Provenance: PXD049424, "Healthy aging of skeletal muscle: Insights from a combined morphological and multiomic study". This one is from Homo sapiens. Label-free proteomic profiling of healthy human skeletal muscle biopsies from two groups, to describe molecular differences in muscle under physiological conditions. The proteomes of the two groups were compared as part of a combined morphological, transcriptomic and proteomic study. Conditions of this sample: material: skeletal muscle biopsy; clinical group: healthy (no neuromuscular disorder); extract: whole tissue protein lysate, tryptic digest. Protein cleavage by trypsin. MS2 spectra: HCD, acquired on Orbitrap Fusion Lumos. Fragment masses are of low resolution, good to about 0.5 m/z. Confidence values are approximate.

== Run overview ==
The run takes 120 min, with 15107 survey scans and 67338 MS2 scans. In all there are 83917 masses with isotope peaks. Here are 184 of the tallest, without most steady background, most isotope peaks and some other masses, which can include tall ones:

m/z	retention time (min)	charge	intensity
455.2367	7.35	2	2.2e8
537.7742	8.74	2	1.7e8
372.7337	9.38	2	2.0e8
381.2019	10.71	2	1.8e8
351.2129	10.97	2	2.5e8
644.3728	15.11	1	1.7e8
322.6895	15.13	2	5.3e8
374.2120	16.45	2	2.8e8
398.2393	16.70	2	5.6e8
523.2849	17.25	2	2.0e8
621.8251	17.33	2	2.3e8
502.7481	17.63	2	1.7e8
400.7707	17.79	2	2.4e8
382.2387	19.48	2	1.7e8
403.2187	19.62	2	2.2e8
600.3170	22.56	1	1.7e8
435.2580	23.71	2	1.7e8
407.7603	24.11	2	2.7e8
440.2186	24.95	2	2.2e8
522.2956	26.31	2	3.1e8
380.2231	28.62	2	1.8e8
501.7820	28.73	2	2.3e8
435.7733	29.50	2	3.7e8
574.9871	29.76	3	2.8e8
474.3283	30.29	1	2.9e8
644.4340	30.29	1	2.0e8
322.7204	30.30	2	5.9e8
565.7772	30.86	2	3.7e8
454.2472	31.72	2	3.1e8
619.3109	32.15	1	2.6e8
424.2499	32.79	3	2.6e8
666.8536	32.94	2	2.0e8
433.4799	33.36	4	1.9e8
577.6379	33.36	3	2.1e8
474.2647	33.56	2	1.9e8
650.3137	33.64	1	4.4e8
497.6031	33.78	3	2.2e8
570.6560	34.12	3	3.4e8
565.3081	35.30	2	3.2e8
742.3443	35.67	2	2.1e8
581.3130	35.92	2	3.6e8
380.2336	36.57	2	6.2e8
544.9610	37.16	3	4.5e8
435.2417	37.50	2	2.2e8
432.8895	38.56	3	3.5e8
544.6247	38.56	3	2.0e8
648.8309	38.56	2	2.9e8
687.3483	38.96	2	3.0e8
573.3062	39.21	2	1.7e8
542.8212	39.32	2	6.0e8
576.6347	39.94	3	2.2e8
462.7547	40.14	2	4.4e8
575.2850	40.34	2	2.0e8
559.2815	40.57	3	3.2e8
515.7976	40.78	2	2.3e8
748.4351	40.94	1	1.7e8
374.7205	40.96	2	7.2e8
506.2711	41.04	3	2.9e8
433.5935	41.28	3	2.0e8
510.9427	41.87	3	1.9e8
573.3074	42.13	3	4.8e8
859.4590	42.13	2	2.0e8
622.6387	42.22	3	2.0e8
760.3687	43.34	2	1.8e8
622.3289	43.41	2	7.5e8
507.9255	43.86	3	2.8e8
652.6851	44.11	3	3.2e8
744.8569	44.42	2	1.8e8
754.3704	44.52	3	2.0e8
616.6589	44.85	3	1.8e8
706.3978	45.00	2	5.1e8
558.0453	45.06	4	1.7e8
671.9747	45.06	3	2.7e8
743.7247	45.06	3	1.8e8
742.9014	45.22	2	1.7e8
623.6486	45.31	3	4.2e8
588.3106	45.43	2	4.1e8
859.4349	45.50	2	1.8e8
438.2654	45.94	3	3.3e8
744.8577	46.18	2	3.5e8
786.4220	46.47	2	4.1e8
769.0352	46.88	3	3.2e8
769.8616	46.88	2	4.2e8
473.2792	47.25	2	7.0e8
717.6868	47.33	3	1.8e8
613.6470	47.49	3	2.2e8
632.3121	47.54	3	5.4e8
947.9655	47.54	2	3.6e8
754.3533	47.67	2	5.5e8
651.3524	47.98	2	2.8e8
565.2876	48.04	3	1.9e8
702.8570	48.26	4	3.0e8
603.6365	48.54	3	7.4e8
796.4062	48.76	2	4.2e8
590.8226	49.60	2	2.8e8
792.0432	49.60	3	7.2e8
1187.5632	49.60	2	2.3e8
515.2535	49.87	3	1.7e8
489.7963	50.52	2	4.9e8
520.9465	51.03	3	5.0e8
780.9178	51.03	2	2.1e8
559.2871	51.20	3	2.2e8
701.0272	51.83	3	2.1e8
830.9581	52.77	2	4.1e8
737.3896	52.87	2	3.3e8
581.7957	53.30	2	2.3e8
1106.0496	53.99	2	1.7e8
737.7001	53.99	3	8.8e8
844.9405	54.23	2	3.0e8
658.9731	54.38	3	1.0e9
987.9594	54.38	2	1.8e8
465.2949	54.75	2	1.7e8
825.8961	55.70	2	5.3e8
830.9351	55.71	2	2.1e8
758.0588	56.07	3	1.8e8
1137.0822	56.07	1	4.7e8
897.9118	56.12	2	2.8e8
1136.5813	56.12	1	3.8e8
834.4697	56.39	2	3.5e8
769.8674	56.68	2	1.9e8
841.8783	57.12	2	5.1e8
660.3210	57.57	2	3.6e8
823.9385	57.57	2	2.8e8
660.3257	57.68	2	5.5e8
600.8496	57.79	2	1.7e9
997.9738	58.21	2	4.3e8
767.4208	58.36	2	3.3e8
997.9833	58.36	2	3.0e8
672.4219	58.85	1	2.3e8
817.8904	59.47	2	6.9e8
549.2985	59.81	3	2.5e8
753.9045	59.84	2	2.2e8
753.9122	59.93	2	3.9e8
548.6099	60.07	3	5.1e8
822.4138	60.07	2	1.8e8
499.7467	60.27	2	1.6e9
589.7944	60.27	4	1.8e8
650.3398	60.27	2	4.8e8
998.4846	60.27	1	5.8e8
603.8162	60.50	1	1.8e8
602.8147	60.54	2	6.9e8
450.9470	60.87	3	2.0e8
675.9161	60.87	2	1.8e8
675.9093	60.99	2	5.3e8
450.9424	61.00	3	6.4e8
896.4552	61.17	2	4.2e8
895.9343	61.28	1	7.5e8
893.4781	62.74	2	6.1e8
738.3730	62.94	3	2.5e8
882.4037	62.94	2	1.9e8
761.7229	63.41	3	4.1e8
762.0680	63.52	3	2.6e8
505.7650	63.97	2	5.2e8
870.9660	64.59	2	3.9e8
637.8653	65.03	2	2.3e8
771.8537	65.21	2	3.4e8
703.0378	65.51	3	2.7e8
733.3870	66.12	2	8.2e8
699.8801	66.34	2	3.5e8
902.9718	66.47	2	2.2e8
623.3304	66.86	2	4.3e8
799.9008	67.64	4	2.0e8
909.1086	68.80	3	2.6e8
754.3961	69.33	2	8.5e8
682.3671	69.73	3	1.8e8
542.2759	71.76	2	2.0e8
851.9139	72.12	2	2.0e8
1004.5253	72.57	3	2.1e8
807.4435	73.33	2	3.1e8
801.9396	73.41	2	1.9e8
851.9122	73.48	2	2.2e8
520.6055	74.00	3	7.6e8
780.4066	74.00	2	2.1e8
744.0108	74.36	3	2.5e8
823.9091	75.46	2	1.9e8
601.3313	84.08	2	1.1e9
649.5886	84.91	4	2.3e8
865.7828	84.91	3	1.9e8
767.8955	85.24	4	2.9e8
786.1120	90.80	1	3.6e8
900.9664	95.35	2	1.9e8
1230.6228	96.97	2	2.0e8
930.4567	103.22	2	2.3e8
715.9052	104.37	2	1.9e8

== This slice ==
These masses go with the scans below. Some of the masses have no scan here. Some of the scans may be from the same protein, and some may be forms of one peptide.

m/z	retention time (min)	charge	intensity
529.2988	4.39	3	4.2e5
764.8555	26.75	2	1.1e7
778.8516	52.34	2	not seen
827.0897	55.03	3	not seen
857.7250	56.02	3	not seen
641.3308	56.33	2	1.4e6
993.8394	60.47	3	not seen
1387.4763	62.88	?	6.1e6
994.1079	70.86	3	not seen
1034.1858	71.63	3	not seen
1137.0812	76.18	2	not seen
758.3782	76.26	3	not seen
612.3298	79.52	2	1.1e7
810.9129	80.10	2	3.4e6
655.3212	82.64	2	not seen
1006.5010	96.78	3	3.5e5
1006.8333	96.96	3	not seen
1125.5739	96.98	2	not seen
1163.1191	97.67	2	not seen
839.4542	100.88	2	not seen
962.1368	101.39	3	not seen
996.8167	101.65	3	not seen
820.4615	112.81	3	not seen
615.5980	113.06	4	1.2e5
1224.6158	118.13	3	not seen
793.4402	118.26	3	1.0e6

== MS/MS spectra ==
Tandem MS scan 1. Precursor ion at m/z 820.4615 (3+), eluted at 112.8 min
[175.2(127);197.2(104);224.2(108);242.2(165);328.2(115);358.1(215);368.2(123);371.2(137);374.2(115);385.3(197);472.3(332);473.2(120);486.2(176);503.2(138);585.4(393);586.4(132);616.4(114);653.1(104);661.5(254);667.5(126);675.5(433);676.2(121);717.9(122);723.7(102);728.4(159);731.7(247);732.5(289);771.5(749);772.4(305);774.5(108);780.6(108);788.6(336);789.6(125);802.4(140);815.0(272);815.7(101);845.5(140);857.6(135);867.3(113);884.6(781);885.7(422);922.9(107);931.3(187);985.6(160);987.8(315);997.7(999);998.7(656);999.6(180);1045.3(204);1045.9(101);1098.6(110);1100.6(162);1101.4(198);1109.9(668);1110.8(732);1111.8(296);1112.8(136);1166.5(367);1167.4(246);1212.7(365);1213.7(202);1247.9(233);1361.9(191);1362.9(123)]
Match: KLEDLEEQLNHLLLWLSPIR
P(correct): 99%
Could also be: -
Matched peaks: 175.2 [y1], 385.3 [y3], 472.3 [y4], 585.4 [y5], 771.5 [y6], 884.6 [y7], 997.7 [y8], 1110.8 [y9], 1247.9 [y10], 1361.9 [y11], 802.4 [y13²⁺], 931.3 [y15²⁺], 987.8 [y16²⁺], 1045.3 [y17²⁺], 1109.9 [y18²⁺], 1166.5 [y19²⁺], 242.2 [b2], 371.2 [b3], 486.2 [b4], 728.4 [b6], 1098.6 [b9], 1212.7 [b10], 675.5 [b11²⁺], 788.6 [b13²⁺], 368.2 [y3-NH3], 224.2 [b2-H2O], 857.6 [y14-H2O²⁺ or b7], 985.6 [b8 or b16-H2O²⁺], 473.2 [y4 isotope], 586.4 [y5 isotope], 772.4 [y6 isotope], 885.7 [y7 isotope], 998.7 [y8 isotope], 1111.8 [y9 isotope], 1213.7 [b10 isotope], 1362.9 [y11 isotope]

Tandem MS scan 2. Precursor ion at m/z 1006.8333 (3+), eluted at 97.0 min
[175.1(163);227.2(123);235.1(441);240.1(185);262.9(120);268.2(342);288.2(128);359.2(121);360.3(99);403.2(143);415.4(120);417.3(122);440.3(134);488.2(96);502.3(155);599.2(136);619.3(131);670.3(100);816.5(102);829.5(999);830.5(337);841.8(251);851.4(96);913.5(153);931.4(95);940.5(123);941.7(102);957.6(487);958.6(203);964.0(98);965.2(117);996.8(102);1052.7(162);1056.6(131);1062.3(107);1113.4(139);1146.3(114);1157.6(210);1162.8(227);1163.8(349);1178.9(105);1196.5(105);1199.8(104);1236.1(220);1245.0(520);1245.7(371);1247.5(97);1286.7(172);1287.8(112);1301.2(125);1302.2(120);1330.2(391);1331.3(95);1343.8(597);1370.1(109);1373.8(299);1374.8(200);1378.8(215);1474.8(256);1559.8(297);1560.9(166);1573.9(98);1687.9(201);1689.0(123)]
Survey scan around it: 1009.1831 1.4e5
Match: DFPGIYTTINAHQ(+0.98)WSETVQPIMEALR
P(correct): 40%
Could also be: DFPGIYTTIN(+0.98)AHQWSETVQPIMEALR (35%); DFPGIYTTINAHQWSETVQPIMEALR at M+1 (15%)
Matched peaks, taking the likeliest candidate: 175.1 [y1], 288.2 [y2], 359.2 [y3], 488.2 [y4], 619.3 [y5], 829.5 [y7], 415.4 [y7²⁺], 957.6 [y8], 1056.6 [y9], 1157.6 [y10], 1286.7 [y11], 1373.8 [y12], 1559.8 [y13], 913.5 [y15²⁺], 1113.4 [y19²⁺], 1163.8 [y20²⁺], 1245.0 [y21²⁺], 1330.2 [y23²⁺], 1378.8 [y24²⁺], 417.3 [b4], 931.4 [b16²⁺], 1236.1 [y21-H2O²⁺], 235.1 [a2], 502.3 [a5], 830.5 [y7 isotope], 958.6 [y8 isotope], 1287.8 [y11 isotope], 1374.8 [y12 isotope], 1560.9 [y13 isotope]

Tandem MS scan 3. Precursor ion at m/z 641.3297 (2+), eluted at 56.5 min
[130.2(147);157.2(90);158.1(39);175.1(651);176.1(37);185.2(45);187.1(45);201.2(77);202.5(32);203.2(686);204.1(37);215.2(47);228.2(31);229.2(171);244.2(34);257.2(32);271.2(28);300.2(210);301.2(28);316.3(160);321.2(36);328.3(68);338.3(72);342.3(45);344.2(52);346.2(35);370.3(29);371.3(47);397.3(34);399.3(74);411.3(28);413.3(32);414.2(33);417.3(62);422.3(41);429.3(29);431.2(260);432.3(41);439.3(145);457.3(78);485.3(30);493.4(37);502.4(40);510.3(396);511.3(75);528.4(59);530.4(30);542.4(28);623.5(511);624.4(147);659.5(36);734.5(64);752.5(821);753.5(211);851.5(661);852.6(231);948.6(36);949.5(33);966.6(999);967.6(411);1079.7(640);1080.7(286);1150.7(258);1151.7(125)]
Match: MALDVEIATYR
P(correct): 99%
Could also be: -
Matched peaks: 338.3 [y2], 439.3 [y3], 510.3 [y4], 623.5 [y5], 752.5 [y6], 851.5 [y7], 966.6 [y8], 1079.7 [y9], 1150.7 [y10], 203.2 [b2], 316.3 [b3], 431.2 [b4], 530.4 [b5], 659.5 [b6], 157.2 [y1-H2O], 321.2 [y2-NH3], 422.3 [y3-NH3], 493.4 [y4-NH3], 734.5 [y6-H2O], 948.6 [y8-H2O], 185.2 [b2-H2O], 413.3 [b4-H2O], 502.4 [a5], 175.1 [y1 or a2], 432.3 [b4 isotope], 511.3 [y4 isotope], 624.4 [y5 isotope], 753.5 [y6 isotope], 852.6 [y7 isotope], 967.6 [y8 isotope], 1080.7 [y9 isotope], 1151.7 [y10 isotope]

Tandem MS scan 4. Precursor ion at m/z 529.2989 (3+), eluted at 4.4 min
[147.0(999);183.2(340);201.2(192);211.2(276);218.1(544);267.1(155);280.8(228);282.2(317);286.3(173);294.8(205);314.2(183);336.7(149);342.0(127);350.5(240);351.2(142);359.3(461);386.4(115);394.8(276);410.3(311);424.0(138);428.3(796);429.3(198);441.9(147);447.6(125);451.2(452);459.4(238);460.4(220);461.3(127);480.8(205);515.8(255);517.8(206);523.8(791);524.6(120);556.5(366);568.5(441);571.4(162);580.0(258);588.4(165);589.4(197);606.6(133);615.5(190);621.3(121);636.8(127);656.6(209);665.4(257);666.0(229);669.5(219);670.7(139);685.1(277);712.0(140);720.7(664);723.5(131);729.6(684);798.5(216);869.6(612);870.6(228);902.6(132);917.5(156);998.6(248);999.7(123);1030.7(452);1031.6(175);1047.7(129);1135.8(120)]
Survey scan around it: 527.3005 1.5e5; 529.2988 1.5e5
Match: NKLAELEEALQ(+0.98)KAK
P(correct): 95%
Could also be: -
Matched peaks: 147.0 [y1], 218.1 [y2], 588.4 [y5], 294.8 [y5²⁺], 394.8 [y7²⁺], 917.5 [y8], 459.4 [y8²⁺], 1030.7 [y9], 515.8 [y9²⁺], 669.5 [b6], 798.5 [b7], 998.6 [b9], 685.1 [b12²⁺], 720.7 [b13²⁺], 201.2 [y2-NH3], 556.5 [b5 or b10²⁺], 571.4 [y10-H2O²⁺ or y5-NH3], 523.8 [prec-H2O³⁺], 999.7 [b9 isotope], 1031.6 [y9 isotope]

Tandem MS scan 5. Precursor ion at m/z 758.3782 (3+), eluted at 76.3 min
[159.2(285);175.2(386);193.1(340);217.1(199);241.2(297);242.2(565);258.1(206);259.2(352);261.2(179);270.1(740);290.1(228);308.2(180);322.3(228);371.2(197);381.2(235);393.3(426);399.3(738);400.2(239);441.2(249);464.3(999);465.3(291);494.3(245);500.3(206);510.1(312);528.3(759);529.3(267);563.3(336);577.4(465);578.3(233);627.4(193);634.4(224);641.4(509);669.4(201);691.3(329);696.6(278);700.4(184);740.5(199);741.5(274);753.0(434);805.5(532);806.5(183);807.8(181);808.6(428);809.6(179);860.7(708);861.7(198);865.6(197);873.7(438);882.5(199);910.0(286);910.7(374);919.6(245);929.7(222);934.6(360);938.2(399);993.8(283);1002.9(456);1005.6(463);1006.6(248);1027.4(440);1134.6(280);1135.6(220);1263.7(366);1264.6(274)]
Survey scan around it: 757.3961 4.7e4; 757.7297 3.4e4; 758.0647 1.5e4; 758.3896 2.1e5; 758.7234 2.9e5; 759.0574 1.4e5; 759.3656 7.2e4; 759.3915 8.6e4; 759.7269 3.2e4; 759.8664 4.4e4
Match: (+27.99)-LQEEIQLKEEAENNLAAFR
P(correct): 85%
Could also be: another sequence or form (15%)
Matched peaks: 175.2 [y1], 322.3 [y2], 393.3 [y3], 464.3 [y4], 577.4 [y5], 691.3 [y6], 805.5 [y7], 934.6 [y8], 1005.6 [y9], 1134.6 [y10], 1263.7 [y11], 696.6 [y12²⁺], 753.0 [y13²⁺], 873.7 [y15²⁺], 938.2 [y16²⁺], 1002.9 [y17²⁺], 270.1 [b2], 399.3 [b3], 528.3 [b4], 641.4 [b5], 882.5 [b7], 494.3 [y9-H2O²⁺], 381.2 [b3-H2O], 242.2 [a2], 371.2 [a3], 500.3 [a4], 400.2 [b3 isotope], 465.3 [y4 isotope], 529.3 [b4 isotope], 578.3 [y5 isotope], 806.5 [y7 isotope], 1006.6 [y9 isotope], 1135.6 [y10 isotope], 1264.6 [y11 isotope]

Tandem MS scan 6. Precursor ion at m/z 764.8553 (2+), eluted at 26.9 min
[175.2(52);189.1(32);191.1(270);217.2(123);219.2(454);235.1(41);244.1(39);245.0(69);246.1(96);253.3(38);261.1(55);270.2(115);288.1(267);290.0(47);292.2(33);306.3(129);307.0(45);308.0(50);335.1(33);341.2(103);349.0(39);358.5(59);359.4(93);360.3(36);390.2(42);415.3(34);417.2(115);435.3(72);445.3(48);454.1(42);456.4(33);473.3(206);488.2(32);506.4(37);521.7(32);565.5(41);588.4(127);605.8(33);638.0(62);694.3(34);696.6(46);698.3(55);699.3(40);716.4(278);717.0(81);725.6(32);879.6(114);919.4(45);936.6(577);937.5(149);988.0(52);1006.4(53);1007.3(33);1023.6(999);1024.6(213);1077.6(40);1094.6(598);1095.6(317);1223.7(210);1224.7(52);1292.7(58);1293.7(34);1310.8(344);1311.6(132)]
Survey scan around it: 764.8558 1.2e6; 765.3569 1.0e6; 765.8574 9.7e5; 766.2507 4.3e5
Match: FASEASGYQDNIAR
P(correct): 99%
Could also be: -
Matched peaks: 175.2 [y1], 246.1 [y2], 359.4 [y3], 473.3 [y4], 588.4 [y5], 716.4 [y6], 879.6 [y7], 936.6 [y8], 1023.6 [y9], 1094.6 [y10], 1223.7 [y11], 1310.8 [y12], 219.2 [b2], 306.3 [b3], 435.3 [b4], 506.4 [b5], 341.2 [y3-H2O], 456.4 [y4-NH3], 1077.6 [y10-NH3], 1292.7 [y12-H2O], 288.1 [b3-H2O], 417.2 [b4-H2O], 191.1 [a2], 565.5 [a6], 937.5 [y8 isotope], 1024.6 [y9 isotope], 1095.6 [y10 isotope], 1224.7 [y11 isotope], 1311.6 [y12 isotope]

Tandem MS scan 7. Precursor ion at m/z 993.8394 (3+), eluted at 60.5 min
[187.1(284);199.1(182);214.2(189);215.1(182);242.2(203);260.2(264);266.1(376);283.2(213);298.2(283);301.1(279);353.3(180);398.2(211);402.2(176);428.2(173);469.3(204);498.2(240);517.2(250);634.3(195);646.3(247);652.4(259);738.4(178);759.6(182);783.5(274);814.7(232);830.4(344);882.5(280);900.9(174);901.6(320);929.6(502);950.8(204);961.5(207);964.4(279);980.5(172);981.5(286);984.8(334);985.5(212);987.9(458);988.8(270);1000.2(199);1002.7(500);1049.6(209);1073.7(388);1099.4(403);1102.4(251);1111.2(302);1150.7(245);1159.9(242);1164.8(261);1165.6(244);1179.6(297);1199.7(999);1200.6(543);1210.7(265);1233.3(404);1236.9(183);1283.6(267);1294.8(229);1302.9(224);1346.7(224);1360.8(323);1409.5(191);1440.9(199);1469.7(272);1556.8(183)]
Match: VNSLTHMVVVVDESSGDHATAALEEQLK
P(correct): 90%
Could also be: -
Matched peaks: 260.2 [y2], 517.2 [y4], 646.3 [y5], 759.6 [y6], 830.4 [y7], 901.6 [y8], 1002.7 [y9], 1073.7 [y10], 1210.7 [y11], 1469.7 [y14], 1556.8 [y15], 900.9 [y17²⁺], 950.8 [y18²⁺], 1000.2 [y19²⁺], 1049.6 [y20²⁺], 1099.4 [y21²⁺], 1164.8 [y22²⁺], 1233.3 [y23²⁺], 1283.6 [y24²⁺], 1440.9 [y27²⁺], 214.2 [b2], 301.1 [b3], 652.4 [b6], 783.5 [b7], 882.5 [b8], 981.5 [b9], 1179.6 [b11], 1294.8 [b12], 1111.2 [b22²⁺], 1360.8 [b26²⁺], 242.2 [y2-H2O], 283.2 [b3-H2O], 498.2 [b5-NH3], 964.4 [b9-NH3], 980.5 [b19-H2O²⁺], 634.3 [b6-H2O or y18³⁺], 987.9 [prec-H2O³⁺]

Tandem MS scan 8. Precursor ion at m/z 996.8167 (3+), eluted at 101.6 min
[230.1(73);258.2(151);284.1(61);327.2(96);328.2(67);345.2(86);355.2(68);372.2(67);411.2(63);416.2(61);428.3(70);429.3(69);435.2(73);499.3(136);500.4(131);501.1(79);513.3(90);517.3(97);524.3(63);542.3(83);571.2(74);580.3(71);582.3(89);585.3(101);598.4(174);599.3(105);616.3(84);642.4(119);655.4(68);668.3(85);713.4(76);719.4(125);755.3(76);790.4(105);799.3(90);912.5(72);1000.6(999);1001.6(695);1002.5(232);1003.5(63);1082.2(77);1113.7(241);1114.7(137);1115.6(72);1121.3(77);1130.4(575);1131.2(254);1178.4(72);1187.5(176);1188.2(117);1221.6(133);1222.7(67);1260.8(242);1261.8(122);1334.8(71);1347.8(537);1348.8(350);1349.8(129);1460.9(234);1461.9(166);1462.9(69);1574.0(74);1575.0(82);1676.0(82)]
Match: ATENTVNPC(+57.02)PDDTLISFLPLAHMFER
P(correct): 99%
Could also be: -
Matched peaks: 582.3 [y4], 719.4 [y5], 790.4 [y6], 1000.6 [y8], 1113.7 [y9], 1260.8 [y10], 1347.8 [y11], 1460.9 [y12], 1574.0 [y13], 668.3 [y17³⁺], 1130.4 [y19²⁺], 1187.5 [y20²⁺], 416.2 [b4], 517.3 [b5], 616.3 [b6], 1121.3 [y19-H2O²⁺], 284.1 [b3-H2O], 499.3 [b5-H2O], 598.4 [b6-H2O], 713.4 [b7-NH3], 1114.7 [y9 isotope], 1261.8 [y10 isotope], 1348.8 [y11 isotope], 1461.9 [y12 isotope], 1575.0 [y13 isotope]

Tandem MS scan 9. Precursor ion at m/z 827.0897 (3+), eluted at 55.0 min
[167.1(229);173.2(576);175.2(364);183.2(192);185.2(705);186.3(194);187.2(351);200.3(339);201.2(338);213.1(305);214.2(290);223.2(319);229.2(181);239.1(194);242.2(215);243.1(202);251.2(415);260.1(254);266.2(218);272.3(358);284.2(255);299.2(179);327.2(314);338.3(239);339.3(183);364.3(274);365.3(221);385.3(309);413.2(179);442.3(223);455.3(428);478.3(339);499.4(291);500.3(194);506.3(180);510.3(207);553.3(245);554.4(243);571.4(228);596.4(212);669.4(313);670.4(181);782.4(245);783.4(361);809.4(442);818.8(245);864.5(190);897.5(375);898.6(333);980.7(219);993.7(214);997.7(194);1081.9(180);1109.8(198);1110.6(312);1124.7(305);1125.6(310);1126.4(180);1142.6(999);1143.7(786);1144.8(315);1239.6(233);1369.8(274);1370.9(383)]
Match: VLQN(+0.98)NNVDLVNIGSTDIVDGNHK
P(correct): 20%
Could also be: VLQNN(+0.98)NVDLVNIGSTDIVDGNHK (20%); VLQ(+0.98)NNNVDLVNIGSTDIVDGNHK (15%); VLQNNNVDLVNIGSTDIVDGN(+0.98)HK (15%); another sequence or form (30%)
Matched peaks, taking the likeliest candidate: 284.2 [y2], 455.3 [y4], 669.4 [y6], 782.4 [y7], 897.5 [y8], 1142.6 [y11], 1369.8 [y13], 213.1 [b2], 783.4 [b7], 1110.6 [b10], 266.2 [y2-H2O], 993.7 [b9-H2O], 185.2 [a2], 553.3 [b5-NH3 or y5-NH3], 670.4 [y6 isotope], 1143.7 [y11 isotope]

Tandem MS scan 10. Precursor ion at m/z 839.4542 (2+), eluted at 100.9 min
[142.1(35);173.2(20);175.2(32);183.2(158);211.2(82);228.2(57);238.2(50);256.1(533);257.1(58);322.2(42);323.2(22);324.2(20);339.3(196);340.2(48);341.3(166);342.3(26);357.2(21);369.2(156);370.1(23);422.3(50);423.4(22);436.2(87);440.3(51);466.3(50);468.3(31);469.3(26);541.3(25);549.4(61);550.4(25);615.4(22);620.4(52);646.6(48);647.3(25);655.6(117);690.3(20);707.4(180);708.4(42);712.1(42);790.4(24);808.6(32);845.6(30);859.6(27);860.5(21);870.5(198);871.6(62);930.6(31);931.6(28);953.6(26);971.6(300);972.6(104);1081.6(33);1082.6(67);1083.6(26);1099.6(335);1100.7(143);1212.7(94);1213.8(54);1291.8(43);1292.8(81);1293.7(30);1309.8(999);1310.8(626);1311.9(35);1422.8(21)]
Match: (+27.99)-INLPIQTYSALNFR
P(correct): 85%
Could also be: another sequence or form (15%)
Matched peaks: 175.2 [y1], 322.2 [y2], 436.2 [y3], 549.4 [y4], 620.4 [y5], 870.5 [y7], 971.6 [y8], 1099.6 [y9], 1212.7 [y10], 1309.8 [y11], 655.6 [y11²⁺], 1422.8 [y12], 712.1 [y12²⁺], 142.1 [b1], 256.1 [b2], 369.2 [b3], 466.3 [b4], 808.6 [b7], 1081.6 [y9-H2O], 1082.6 [y9-NH3], 1291.8 [y11-H2O], 1292.8 [y11-NH3], 238.2 [b2-H2O], 228.2 [a2], 341.3 [a3], 707.4 [y6 or b6], 370.1 [b3 isotope], 871.6 [y7 isotope], 972.6 [y8 isotope], 1083.6 [y9-NH3 isotope], 1100.7 [y9 isotope], 1213.8 [y10 isotope], 1293.7 [y11-NH3 isotope], 1310.8 [y11 isotope]

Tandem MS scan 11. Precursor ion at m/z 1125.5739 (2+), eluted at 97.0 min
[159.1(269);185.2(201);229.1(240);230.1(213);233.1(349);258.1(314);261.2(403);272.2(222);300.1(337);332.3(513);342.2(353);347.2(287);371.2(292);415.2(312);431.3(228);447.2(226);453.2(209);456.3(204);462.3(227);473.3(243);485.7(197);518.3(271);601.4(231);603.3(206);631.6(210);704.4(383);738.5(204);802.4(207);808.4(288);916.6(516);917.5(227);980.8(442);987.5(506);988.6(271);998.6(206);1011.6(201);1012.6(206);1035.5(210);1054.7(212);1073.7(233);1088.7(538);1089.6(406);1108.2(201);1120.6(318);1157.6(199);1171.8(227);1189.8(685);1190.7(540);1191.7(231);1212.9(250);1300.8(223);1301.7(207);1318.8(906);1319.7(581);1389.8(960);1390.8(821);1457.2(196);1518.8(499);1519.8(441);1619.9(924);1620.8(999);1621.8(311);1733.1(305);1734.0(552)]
Match: FLAWLTEAETTANVLQDATR
P(correct): 99%
Could also be: -
Matched peaks: 347.2 [y3], 462.3 [y4], 802.4 [y7], 916.6 [y8], 987.5 [y9], 1088.7 [y10], 1189.8 [y11], 1318.8 [y12], 1389.8 [y13], 1518.8 [y14], 1619.9 [y15], 1733.1 [y16], 261.2 [b2], 332.3 [b3], 518.3 [b4], 631.6 [b5], 1300.8 [y12-H2O], 233.1 [a2], 159.1 [W immonium], 917.5 [y8 isotope], 988.6 [y9 isotope], 1089.6 [y10 isotope], 1190.7 [y11 isotope], 1319.7 [y12 isotope], 1390.8 [y13 isotope], 1519.8 [y14 isotope], 1620.8 [y15 isotope]

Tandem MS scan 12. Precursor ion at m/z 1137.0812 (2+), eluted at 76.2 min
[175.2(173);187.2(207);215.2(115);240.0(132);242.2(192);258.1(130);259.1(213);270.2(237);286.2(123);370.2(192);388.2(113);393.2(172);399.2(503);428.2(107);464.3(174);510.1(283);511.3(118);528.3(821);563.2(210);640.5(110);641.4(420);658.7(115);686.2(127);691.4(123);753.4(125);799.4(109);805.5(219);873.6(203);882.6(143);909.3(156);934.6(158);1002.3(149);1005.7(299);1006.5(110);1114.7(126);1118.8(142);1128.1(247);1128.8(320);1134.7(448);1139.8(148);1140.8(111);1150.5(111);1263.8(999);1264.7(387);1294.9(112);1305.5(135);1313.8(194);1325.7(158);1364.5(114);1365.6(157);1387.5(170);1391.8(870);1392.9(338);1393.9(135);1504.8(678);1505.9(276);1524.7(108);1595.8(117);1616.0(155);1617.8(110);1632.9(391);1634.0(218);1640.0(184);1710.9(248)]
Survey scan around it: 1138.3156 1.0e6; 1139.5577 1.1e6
Same neutral mass as scan 5, at another charge and at about the same time. Shared peaks include that scan's y4, y6, y7, y8, y9, y10, y11 and y15²⁺.
Match: (+27.99)-LQEEIQLKEEAENNLAAFR
P(correct): 85%
Could also be: another sequence or form (15%)
Matched peaks: 175.2 [y1], 393.2 [y3], 464.3 [y4], 691.4 [y6], 805.5 [y7], 934.6 [y8], 1005.7 [y9], 1134.7 [y10], 1263.8 [y11], 1391.8 [y12], 1504.8 [y13], 1632.9 [y14], 873.6 [y15²⁺], 270.2 [b2], 399.2 [b3], 528.3 [b4], 641.4 [b5], 882.6 [b7], 1139.8 [b9], 1616.0 [y14-NH3], 242.2 [a2], 1128.1 [prec-H2O²⁺], 1006.5 [y9 isotope], 1140.8 [b9 isotope], 1264.7 [y11 isotope], 1392.9 [y12 isotope], 1505.9 [y13 isotope], 1634.0 [y14 isotope]

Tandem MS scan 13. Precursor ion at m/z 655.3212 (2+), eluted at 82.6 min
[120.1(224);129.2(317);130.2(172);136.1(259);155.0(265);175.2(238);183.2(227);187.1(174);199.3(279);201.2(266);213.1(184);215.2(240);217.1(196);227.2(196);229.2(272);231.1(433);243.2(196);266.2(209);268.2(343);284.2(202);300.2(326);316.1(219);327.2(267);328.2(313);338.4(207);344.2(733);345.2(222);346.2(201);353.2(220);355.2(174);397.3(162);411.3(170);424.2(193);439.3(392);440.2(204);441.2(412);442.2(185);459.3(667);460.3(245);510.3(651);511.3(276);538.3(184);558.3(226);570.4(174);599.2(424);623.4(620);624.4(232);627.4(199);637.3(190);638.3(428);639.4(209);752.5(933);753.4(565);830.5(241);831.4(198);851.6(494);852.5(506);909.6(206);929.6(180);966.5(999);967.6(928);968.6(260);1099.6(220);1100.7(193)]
Against scan 3, the neutral mass is about 27.98 Da heavier. Shared peaks include that scan's y2, y3, y4, y5, y6, y7 and y8. Moved by the same mass: that scan's b2 to 231.1, b3 to 344.2, b4 to 459.3, b5 to 558.3.
Match: (+27.99)-MALDVEIATYR
P(correct): 75%
Could also be: another sequence or form (25%)
Matched peaks: 175.2 [y1], 338.4 [y2], 439.3 [y3], 510.3 [y4], 623.4 [y5], 752.5 [y6], 851.6 [y7], 966.5 [y8], 231.1 [b2], 344.2 [b3], 459.3 [b4], 558.3 [b5], 213.1 [b2-H2O], 441.2 [b4-H2O], 136.1 [Y immonium], 460.3 [b4 isotope], 511.3 [y4 isotope], 624.4 [y5 isotope], 753.4 [y6 isotope]

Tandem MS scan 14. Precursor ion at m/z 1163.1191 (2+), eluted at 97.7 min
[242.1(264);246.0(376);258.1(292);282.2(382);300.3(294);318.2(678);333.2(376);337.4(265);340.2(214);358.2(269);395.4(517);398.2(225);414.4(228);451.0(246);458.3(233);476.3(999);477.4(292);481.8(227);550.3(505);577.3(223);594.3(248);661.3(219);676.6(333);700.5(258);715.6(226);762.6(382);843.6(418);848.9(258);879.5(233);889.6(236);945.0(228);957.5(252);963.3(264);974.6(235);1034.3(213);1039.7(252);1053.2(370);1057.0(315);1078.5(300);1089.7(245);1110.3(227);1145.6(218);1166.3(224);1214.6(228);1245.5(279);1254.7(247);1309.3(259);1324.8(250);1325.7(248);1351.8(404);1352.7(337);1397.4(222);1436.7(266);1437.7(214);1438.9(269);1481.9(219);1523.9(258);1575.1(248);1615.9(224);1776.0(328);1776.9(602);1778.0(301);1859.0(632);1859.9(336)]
Match: (+27.99)-GITLHPELFSIDNGLLTPTMK
P(correct): 30%
Could also be: another sequence or form (70%)
Matched peaks: 476.3 [y4], 577.3 [y5], 974.6 [y9], 1089.7 [y10], 1436.7 [y13], 1776.0 [y16], 300.3 [b3], 550.3 [b5], 889.6 [b8], 1351.8 [b12], 676.6 [b12²⁺], 458.3 [y4-H2O], 843.6 [y8-NH3], 879.5 [y16-H2O²⁺], 282.2 [b3-H2O], 395.4 [b4-H2O], 957.5 [y9-NH3 or y17²⁺], 477.4 [y4 isotope], 1352.7 [b12 isotope], 1437.7 [y13 isotope]

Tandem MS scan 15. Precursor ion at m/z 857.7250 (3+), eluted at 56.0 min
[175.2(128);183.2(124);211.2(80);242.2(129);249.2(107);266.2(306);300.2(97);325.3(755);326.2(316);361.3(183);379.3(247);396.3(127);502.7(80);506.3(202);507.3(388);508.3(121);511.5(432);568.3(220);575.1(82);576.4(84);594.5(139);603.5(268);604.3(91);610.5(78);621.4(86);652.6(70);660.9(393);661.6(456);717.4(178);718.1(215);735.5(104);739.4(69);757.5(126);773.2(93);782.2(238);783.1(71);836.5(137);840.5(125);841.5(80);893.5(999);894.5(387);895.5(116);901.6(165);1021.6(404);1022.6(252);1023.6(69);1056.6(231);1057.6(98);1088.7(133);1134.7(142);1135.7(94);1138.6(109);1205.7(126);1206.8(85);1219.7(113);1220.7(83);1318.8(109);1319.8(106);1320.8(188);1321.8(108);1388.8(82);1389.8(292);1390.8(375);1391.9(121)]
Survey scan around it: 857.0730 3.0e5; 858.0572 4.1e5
Match: HQIQSYTC(+47.98)EIDALKGTNDSLMR
P(correct): 90%
Could also be: -
Matched peaks: 175.2 [y1], 506.3 [y4], 621.4 [y5], 735.5 [y6], 836.5 [y7], 893.5 [y8], 1021.6 [y9], 511.5 [y9²⁺], 1134.7 [y10], 1205.7 [y11], 603.5 [y11²⁺], 1320.8 [y12], 660.9 [y12²⁺], 782.2 [y14²⁺], 266.2 [b2], 379.3 [b3], 507.3 [b4], 757.5 [b6], 1138.6 [b9], 249.2 [b2-NH3], 361.3 [b3-H2O], 576.4 [b5-H2O], 739.4 [b6-H2O], 594.5 [b5 or y11-H2O²⁺], 717.4 [y13²⁺ or y6-H2O], 508.3 [b4 isotope], 894.5 [y8 isotope], 1022.6 [y9 isotope], 1135.7 [y10 isotope], 1206.8 [y11 isotope], 1321.8 [y12 isotope]

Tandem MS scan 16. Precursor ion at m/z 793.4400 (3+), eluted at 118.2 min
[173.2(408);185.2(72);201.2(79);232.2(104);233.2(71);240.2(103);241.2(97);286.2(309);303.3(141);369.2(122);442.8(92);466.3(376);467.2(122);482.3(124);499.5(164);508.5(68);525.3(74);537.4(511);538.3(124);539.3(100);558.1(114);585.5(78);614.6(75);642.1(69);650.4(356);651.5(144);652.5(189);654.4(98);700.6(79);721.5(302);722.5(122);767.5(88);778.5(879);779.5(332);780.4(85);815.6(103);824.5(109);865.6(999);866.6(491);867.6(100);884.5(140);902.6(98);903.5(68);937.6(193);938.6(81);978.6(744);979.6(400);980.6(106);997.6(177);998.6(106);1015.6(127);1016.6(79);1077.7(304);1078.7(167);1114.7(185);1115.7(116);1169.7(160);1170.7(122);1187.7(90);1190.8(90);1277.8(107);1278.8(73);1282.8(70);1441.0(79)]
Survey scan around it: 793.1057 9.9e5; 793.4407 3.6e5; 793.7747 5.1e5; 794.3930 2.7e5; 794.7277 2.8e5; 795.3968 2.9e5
Match: TALPAAELGLYSLVLSGALAYAGR at M+1
P(correct): 90%
Could also be: -
Matched peaks: 232.2 [y2], 303.3 [y3], 466.3 [y4], 537.4 [y5], 650.4 [y6], 721.5 [y7], 778.5 [y8], 865.6 [y9], 978.6 [y10], 1077.7 [y11], 1190.8 [y12], 1277.8 [y13], 1441.0 [y14], 173.2 [b2], 286.2 [b3], 525.3 [b6], 654.4 [b7], 767.5 [b8], 824.5 [b9], 937.6 [b10], 1187.7 [b12], 700.6 [b14²⁺], 1169.7 [b12-H2O], 585.5 [b12-H2O²⁺], 1282.8 [b13-H2O], 642.1 [b13-H2O²⁺], 467.2 [y4 isotope], 538.3 [y5 isotope], 651.5 [y6 isotope], 722.5 [y7 isotope], 779.5 [y8 isotope], 866.6 [y9 isotope], 938.6 [b10 isotope], 979.6 [y10 isotope], 1078.7 [y11 isotope], 1170.7 [b12-H2O isotope], 1278.8 [y13 isotope]

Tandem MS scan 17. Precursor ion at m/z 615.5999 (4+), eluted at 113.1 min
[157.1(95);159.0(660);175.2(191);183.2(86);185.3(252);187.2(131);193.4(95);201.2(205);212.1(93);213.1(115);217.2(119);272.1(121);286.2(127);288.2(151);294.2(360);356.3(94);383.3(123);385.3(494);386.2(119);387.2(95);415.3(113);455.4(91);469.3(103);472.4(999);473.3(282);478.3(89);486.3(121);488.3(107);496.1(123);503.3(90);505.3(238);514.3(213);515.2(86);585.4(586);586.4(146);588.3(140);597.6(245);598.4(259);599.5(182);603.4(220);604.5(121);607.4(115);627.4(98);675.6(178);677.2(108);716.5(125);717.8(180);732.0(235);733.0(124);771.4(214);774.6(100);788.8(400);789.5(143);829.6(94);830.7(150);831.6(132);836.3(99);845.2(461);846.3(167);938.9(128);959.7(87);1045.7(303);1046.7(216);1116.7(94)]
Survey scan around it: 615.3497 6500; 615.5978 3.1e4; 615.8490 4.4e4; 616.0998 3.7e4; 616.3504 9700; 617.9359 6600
Same neutral mass as scan 1, in a different charge state and at about the same time. Recurring here: that scan's b4, b11²⁺, b13²⁺, y1, y3, y4, y5 and y6.
Match: KLEDLEEQLNHLLLWLSPIR
P(correct): 99%
Could also be: -
Matched peaks: 175.2 [y1], 288.2 [y2], 385.3 [y3], 193.4 [y3²⁺], 472.4 [y4], 585.4 [y5], 771.4 [y6], 486.3 [b4], 675.6 [b11²⁺], 732.0 [b12²⁺], 788.8 [b13²⁺], 845.2 [b14²⁺], 157.1 [y1-H2O], 469.3 [b4-NH3], 159.0 [W immonium], 386.2 [y3 isotope], 473.3 [y4 isotope], 586.4 [y5 isotope]

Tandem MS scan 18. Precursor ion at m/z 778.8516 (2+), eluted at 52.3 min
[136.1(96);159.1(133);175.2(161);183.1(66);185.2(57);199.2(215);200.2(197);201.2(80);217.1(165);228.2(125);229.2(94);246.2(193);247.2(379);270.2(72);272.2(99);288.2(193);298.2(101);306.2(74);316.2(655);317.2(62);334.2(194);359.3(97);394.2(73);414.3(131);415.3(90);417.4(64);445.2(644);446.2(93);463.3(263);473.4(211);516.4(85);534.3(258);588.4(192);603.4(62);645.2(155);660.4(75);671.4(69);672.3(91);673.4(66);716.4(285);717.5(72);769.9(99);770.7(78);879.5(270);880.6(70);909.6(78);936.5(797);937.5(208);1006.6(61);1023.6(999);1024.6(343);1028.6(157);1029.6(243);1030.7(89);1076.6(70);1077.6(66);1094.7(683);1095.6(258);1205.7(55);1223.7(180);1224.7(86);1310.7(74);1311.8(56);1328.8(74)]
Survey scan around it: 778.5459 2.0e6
Against scan 6, this peptide measures about 27.99 Da heavier. Shared peaks include scan 6's y5, y6, y7, y8, y9, y10, y11 and y12. Shifted by that mass: scan 6's b2 to 247.2, b3 to 334.2, b4 to 463.3, b5 to 534.3.
Match: (+27.99)-FASEASGYQDNIAR
P(correct): 85%
Could also be: another sequence or form (15%)
Matched peaks: 175.2 [y1], 246.2 [y2], 359.3 [y3], 473.4 [y4], 588.4 [y5], 716.4 [y6], 879.5 [y7], 936.5 [y8], 1023.6 [y9], 1094.7 [y10], 1223.7 [y11], 1310.7 [y12], 247.2 [b2], 334.2 [b3], 463.3 [b4], 534.3 [b5], 228.2 [y2-H2O], 1006.6 [y9-NH3], 1076.6 [y10-H2O], 1205.7 [y11-H2O], 316.2 [b3-H2O], 445.2 [b4-H2O], 516.4 [b5-H2O], 660.4 [b7-H2O], 306.2 [a3], 769.9 [prec-H2O²⁺], 136.1 [Y immonium], 446.2 [b4-H2O isotope], 717.5 [y6 isotope], 880.6 [y7 isotope], 937.5 [y8 isotope], 1024.6 [y9 isotope], 1095.6 [y10 isotope], 1224.7 [y11 isotope]

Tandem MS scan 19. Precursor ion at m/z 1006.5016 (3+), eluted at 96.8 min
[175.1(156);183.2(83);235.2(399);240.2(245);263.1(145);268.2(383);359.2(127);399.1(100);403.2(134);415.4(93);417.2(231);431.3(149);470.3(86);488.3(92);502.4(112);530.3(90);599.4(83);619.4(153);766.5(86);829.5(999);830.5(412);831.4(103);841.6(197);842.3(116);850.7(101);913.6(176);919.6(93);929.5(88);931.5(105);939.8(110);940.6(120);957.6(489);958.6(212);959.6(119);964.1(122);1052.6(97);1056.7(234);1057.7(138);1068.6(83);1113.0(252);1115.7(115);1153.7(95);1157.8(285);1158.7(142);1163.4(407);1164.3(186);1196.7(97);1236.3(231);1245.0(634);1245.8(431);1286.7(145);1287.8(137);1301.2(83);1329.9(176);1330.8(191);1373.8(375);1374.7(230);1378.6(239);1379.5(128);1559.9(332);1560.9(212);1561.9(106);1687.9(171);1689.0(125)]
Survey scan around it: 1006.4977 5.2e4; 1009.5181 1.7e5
Match: DFPGIYTTINAHQWSETVQPIMEALR
P(correct): 99%
Could also be: -
Matched peaks: 175.1 [y1], 359.2 [y3], 488.3 [y4], 619.4 [y5], 829.5 [y7], 415.4 [y7²⁺], 957.6 [y8], 1056.7 [y9], 1157.8 [y10], 1286.7 [y11], 1373.8 [y12], 1559.9 [y13], 1687.9 [y14], 1113.0 [y19²⁺], 1163.4 [y20²⁺], 1245.0 [y21²⁺], 1301.2 [y22²⁺], 1329.9 [y23²⁺], 1378.6 [y24²⁺], 919.6 [y24³⁺], 263.1 [b2], 417.2 [b4], 530.3 [b5], 470.3 [y4-H2O], 940.6 [y8-NH3], 235.2 [a2], 502.4 [a5], 766.5 [a7], 830.5 [y7 isotope], 958.6 [y8 isotope], 1057.7 [y9 isotope], 1158.7 [y10 isotope], 1287.8 [y11 isotope], 1374.7 [y12 isotope], 1560.9 [y13 isotope], 1689.0 [y14 isotope]

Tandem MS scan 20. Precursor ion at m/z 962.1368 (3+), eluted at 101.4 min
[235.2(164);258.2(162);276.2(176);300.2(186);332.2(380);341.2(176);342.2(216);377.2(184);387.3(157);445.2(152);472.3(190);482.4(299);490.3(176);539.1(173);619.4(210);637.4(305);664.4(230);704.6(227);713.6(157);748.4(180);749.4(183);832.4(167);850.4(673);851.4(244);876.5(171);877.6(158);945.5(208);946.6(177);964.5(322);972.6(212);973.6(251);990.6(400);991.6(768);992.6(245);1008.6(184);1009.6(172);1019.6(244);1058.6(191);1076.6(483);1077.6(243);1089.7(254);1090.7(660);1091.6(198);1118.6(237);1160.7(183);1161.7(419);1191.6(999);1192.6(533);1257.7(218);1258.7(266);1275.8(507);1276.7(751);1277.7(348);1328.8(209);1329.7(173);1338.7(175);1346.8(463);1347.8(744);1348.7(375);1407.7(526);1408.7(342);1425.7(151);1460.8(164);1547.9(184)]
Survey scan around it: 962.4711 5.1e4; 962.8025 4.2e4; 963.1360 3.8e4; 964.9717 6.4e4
Match: TPSSYGAGELLDFSLADAVNQE(-18.01)FLTTR
P(correct): 65%
Could also be: TPSSYGAGELLDFSLADAVNQEFLT(-18.01)TR (10%); TPSSYGAGELLDFSLADAVNQEFLTT(-18.01)R (10%); another sequence or form (15%)
Matched peaks, taking the likeliest candidate: 276.2 [y2], 377.2 [y3], 490.3 [y4], 637.4 [y5], 748.4 [y6], 876.5 [y7], 990.6 [y8], 1089.7 [y9], 1160.7 [y10], 1275.8 [y11], 1346.8 [y12], 664.4 [b7], 850.4 [b9], 482.4 [b10²⁺], 1076.6 [b11], 539.1 [b11²⁺], 1191.6 [b12], 1338.7 [b13], 1425.7 [b14], 713.6 [b14²⁺], 472.3 [y4-H2O], 619.4 [y5-H2O], 972.6 [y8-H2O], 973.6 [y8-NH3], 1257.7 [y11-H2O], 1258.7 [y11-NH3], 1328.8 [y12-H2O], 832.4 [b9-H2O], 945.5 [b10-H2O], 1058.6 [b11-H2O], 1407.7 [b14-H2O], 704.6 [b14-H2O²⁺], 258.2 [a3 or y2-H2O], 851.4 [b9 isotope], 1077.6 [b11 isotope], 1192.6 [b12 isotope], 1408.7 [b14-H2O isotope]

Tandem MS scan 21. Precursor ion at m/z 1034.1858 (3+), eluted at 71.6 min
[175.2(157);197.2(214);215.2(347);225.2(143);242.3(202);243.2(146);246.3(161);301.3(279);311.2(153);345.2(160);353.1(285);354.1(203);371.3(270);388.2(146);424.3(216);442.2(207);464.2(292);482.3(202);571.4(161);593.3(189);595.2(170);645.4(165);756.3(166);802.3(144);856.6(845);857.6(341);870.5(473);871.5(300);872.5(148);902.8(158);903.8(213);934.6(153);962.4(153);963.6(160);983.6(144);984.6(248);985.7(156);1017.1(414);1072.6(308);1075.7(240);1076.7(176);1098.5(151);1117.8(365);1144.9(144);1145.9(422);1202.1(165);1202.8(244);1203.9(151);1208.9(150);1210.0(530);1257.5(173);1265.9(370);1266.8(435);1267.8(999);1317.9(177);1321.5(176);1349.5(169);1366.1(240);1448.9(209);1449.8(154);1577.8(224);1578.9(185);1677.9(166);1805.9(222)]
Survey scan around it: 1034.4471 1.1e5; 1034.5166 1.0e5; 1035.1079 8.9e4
Match: ELQAQLQEQQVQ(+0.98)VEMDMSKPDLTAALR
P(correct): 20%
Could also be: ELQAQLQEQQVQVEMDMSKPDLTAALR at M+1 (20%); ELQAQLQEQQ(+0.98)VQVEMDMSKPDLTAALR (15%); ELQAQ(+0.98)LQEQQVQVEMDMSKPDLTAALR (10%); another sequence or form (35%)
Matched peaks, taking the likeliest candidate: 175.2 [y1], 856.6 [y8], 984.6 [y9], 1202.8 [y11], 1317.9 [y12], 1448.9 [y13], 1577.8 [y14], 1805.9 [y16], 903.8 [y16²⁺], 1017.1 [y18²⁺], 1145.9 [y20²⁺], 1210.0 [y21²⁺], 1265.9 [y22²⁺], 1366.1 [y24²⁺], 371.3 [b3], 442.2 [b4], 225.2 [b2-H2O], 424.3 [b4-H2O], 215.2 [a2], 857.6 [y8 isotope], 985.7 [y9 isotope], 1203.9 [y11 isotope], 1449.8 [y13 isotope], 1578.9 [y14 isotope]

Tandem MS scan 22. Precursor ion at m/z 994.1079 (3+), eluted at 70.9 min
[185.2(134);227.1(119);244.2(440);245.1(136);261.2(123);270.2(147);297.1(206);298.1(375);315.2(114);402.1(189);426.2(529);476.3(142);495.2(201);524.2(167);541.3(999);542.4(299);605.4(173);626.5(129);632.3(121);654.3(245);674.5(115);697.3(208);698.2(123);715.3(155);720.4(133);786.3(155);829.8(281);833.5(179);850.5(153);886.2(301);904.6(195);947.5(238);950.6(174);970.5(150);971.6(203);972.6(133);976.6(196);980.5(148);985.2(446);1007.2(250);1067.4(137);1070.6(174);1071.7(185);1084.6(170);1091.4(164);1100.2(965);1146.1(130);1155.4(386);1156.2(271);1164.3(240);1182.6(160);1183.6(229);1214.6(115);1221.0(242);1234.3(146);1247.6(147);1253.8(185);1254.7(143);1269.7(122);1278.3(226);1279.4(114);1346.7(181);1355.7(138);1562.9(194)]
Match: (-17.03)-QWQDLQGEIEAHTDVYHNLDENSQK
P(correct): 90%
Could also be: -
Matched peaks: 476.3 [y4], 605.4 [y5], 720.4 [y6], 833.5 [y7], 947.5 [y8], 1084.6 [y9], 1247.6 [y10], 1346.7 [y11], 1562.9 [y13], 850.5 [y14²⁺], 886.2 [y15²⁺], 950.6 [y16²⁺], 1007.2 [y17²⁺], 1071.7 [y18²⁺], 1100.2 [y19²⁺], 1164.3 [y20²⁺], 1221.0 [y21²⁺], 1278.3 [y22²⁺], 298.1 [b2], 426.2 [b3], 541.3 [b4], 654.3 [b5], 524.2 [b4-NH3], 270.2 [a2], 1182.6 [a10], 542.4 [b4 isotope]

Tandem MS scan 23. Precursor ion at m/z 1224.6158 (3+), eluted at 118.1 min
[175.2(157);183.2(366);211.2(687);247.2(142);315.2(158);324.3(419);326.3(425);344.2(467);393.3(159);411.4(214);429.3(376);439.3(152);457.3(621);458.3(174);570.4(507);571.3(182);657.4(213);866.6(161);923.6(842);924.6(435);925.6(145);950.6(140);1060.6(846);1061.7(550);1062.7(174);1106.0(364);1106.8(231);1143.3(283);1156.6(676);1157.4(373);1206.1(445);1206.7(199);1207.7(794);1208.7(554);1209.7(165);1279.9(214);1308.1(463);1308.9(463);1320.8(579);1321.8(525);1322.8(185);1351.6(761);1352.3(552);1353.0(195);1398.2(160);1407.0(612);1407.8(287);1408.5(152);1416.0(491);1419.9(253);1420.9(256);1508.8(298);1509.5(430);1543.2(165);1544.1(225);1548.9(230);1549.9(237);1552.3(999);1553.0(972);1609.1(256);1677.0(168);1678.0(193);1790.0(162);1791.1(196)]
Match: MDPLISWQSGFVTGTFDLQEVLFHGGSSFTVLR
P(correct): 99%
Could also be: -
Matched peaks: 175.2 [y1], 866.6 [y8], 923.6 [y9], 1060.6 [y10], 1207.7 [y11], 1320.8 [y12], 1419.9 [y13], 1548.9 [y14], 1677.0 [y15], 1790.0 [y16], 1106.0 [y20²⁺], 1156.6 [y21²⁺], 1206.1 [y22²⁺], 1308.1 [y24²⁺], 1351.6 [y25²⁺], 1552.3 [y28²⁺], 247.2 [b2], 344.2 [b3], 457.3 [b4], 570.4 [b5], 657.4 [b6], 439.3 [b4-H2O], 429.3 [a4], 458.3 [b4 isotope], 571.3 [b5 isotope], 924.6 [y9 isotope], 1061.7 [y10 isotope], 1208.7 [y11 isotope], 1321.8 [y12 isotope], 1420.9 [y13 isotope], 1549.9 [y14 isotope], 1678.0 [y15 isotope], 1791.1 [y16 isotope]

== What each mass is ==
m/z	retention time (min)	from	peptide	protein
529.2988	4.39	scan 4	NKLAELEEALQ(+0.98)KAK	KRT5 (or a close relative), a contaminant
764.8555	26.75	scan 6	FASEASGYQDNIAR	DES
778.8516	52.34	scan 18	(+27.99)-FASEASGYQDNIAR	DES
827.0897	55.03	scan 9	VLQN(+0.98)NNVDLVNIGSTDIVDGNHK (only a guess)	DMD, if the peptide is right
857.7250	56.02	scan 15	HQIQSYTC(+47.98)EIDALKGTNDSLMR	DES
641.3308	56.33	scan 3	MALDVEIATYR	DES
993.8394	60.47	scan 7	VNSLTHMVVVVDESSGDHATAALEEQLK	DMD
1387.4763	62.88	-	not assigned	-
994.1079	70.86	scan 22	(-17.03)-QWQDLQGEIEAHTDVYHNLDENSQK	DMD
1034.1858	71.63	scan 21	ELQAQLQEQQVQ(+0.98)VEMDMSKPDLTAALR (only a guess)	DES, if the peptide is right
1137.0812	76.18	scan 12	(+27.99)-LQEEIQLKEEAENNLAAFR	DES
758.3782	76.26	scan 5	(+27.99)-LQEEIQLKEEAENNLAAFR	DES
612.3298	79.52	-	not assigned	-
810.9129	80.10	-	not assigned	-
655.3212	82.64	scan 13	(+27.99)-MALDVEIATYR (uncertain)	DES, if the peptide is right
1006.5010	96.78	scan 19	DFPGIYTTINAHQWSETVQPIMEALR	COPS8
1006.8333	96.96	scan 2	DFPGIYTTINAHQ(+0.98)WSETVQPIMEALR (modification uncertain)	COPS8
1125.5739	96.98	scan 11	FLAWLTEAETTANVLQDATR	DMD
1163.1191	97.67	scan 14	(+27.99)-GITLHPELFSIDNGLLTPTMK (only a guess)	ACSL1, if the peptide is right
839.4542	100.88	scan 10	(+27.99)-INLPIQTYSALNFR	DES
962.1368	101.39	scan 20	TPSSYGAGELLDFSLADAVNQE(-18.01)FLTTR (site uncertain)	DES
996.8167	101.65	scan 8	ATENTVNPC(+57.02)PDDTLISFLPLAHMFER	ACSL1
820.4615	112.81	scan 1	KLEDLEEQLNHLLLWLSPIR	DMD
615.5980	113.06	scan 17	KLEDLEEQLNHLLLWLSPIR	DMD
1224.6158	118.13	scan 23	MDPLISWQSGFVTGTFDLQEVLFHGGSSFTVLR	HHATL
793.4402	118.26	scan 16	TALPAAELGLYSLVLSGALAYAGR at M+1	HHATL

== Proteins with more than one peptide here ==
- Scans 1, 7, 11, 17 and 22: 4 peptides of Dystrophin (DMD, P11532). These scans cover residues 507-534, 2329-2348, 2701-2720 and 2737-2761 of its 3685 residues. Scan 9 may belong here too.
- Scans 3, 5, 6, 10, 12, 15, 18 and 20: 6 peptides of Desmin (DES, P17661). These scans cover residues 79-105, 194-212, 326-347, 356-369, 396-406 and 416-429 of its 470 residues. Scans 13 and 21 may belong here too.
- Scans 16 and 23: 2 peptides of Protein-cysteine N-palmitoyltransferase HHAT-like protein (HHATL, Q9HCP6). These scans cover residues 5-28 and 154-186 of its 504 residues.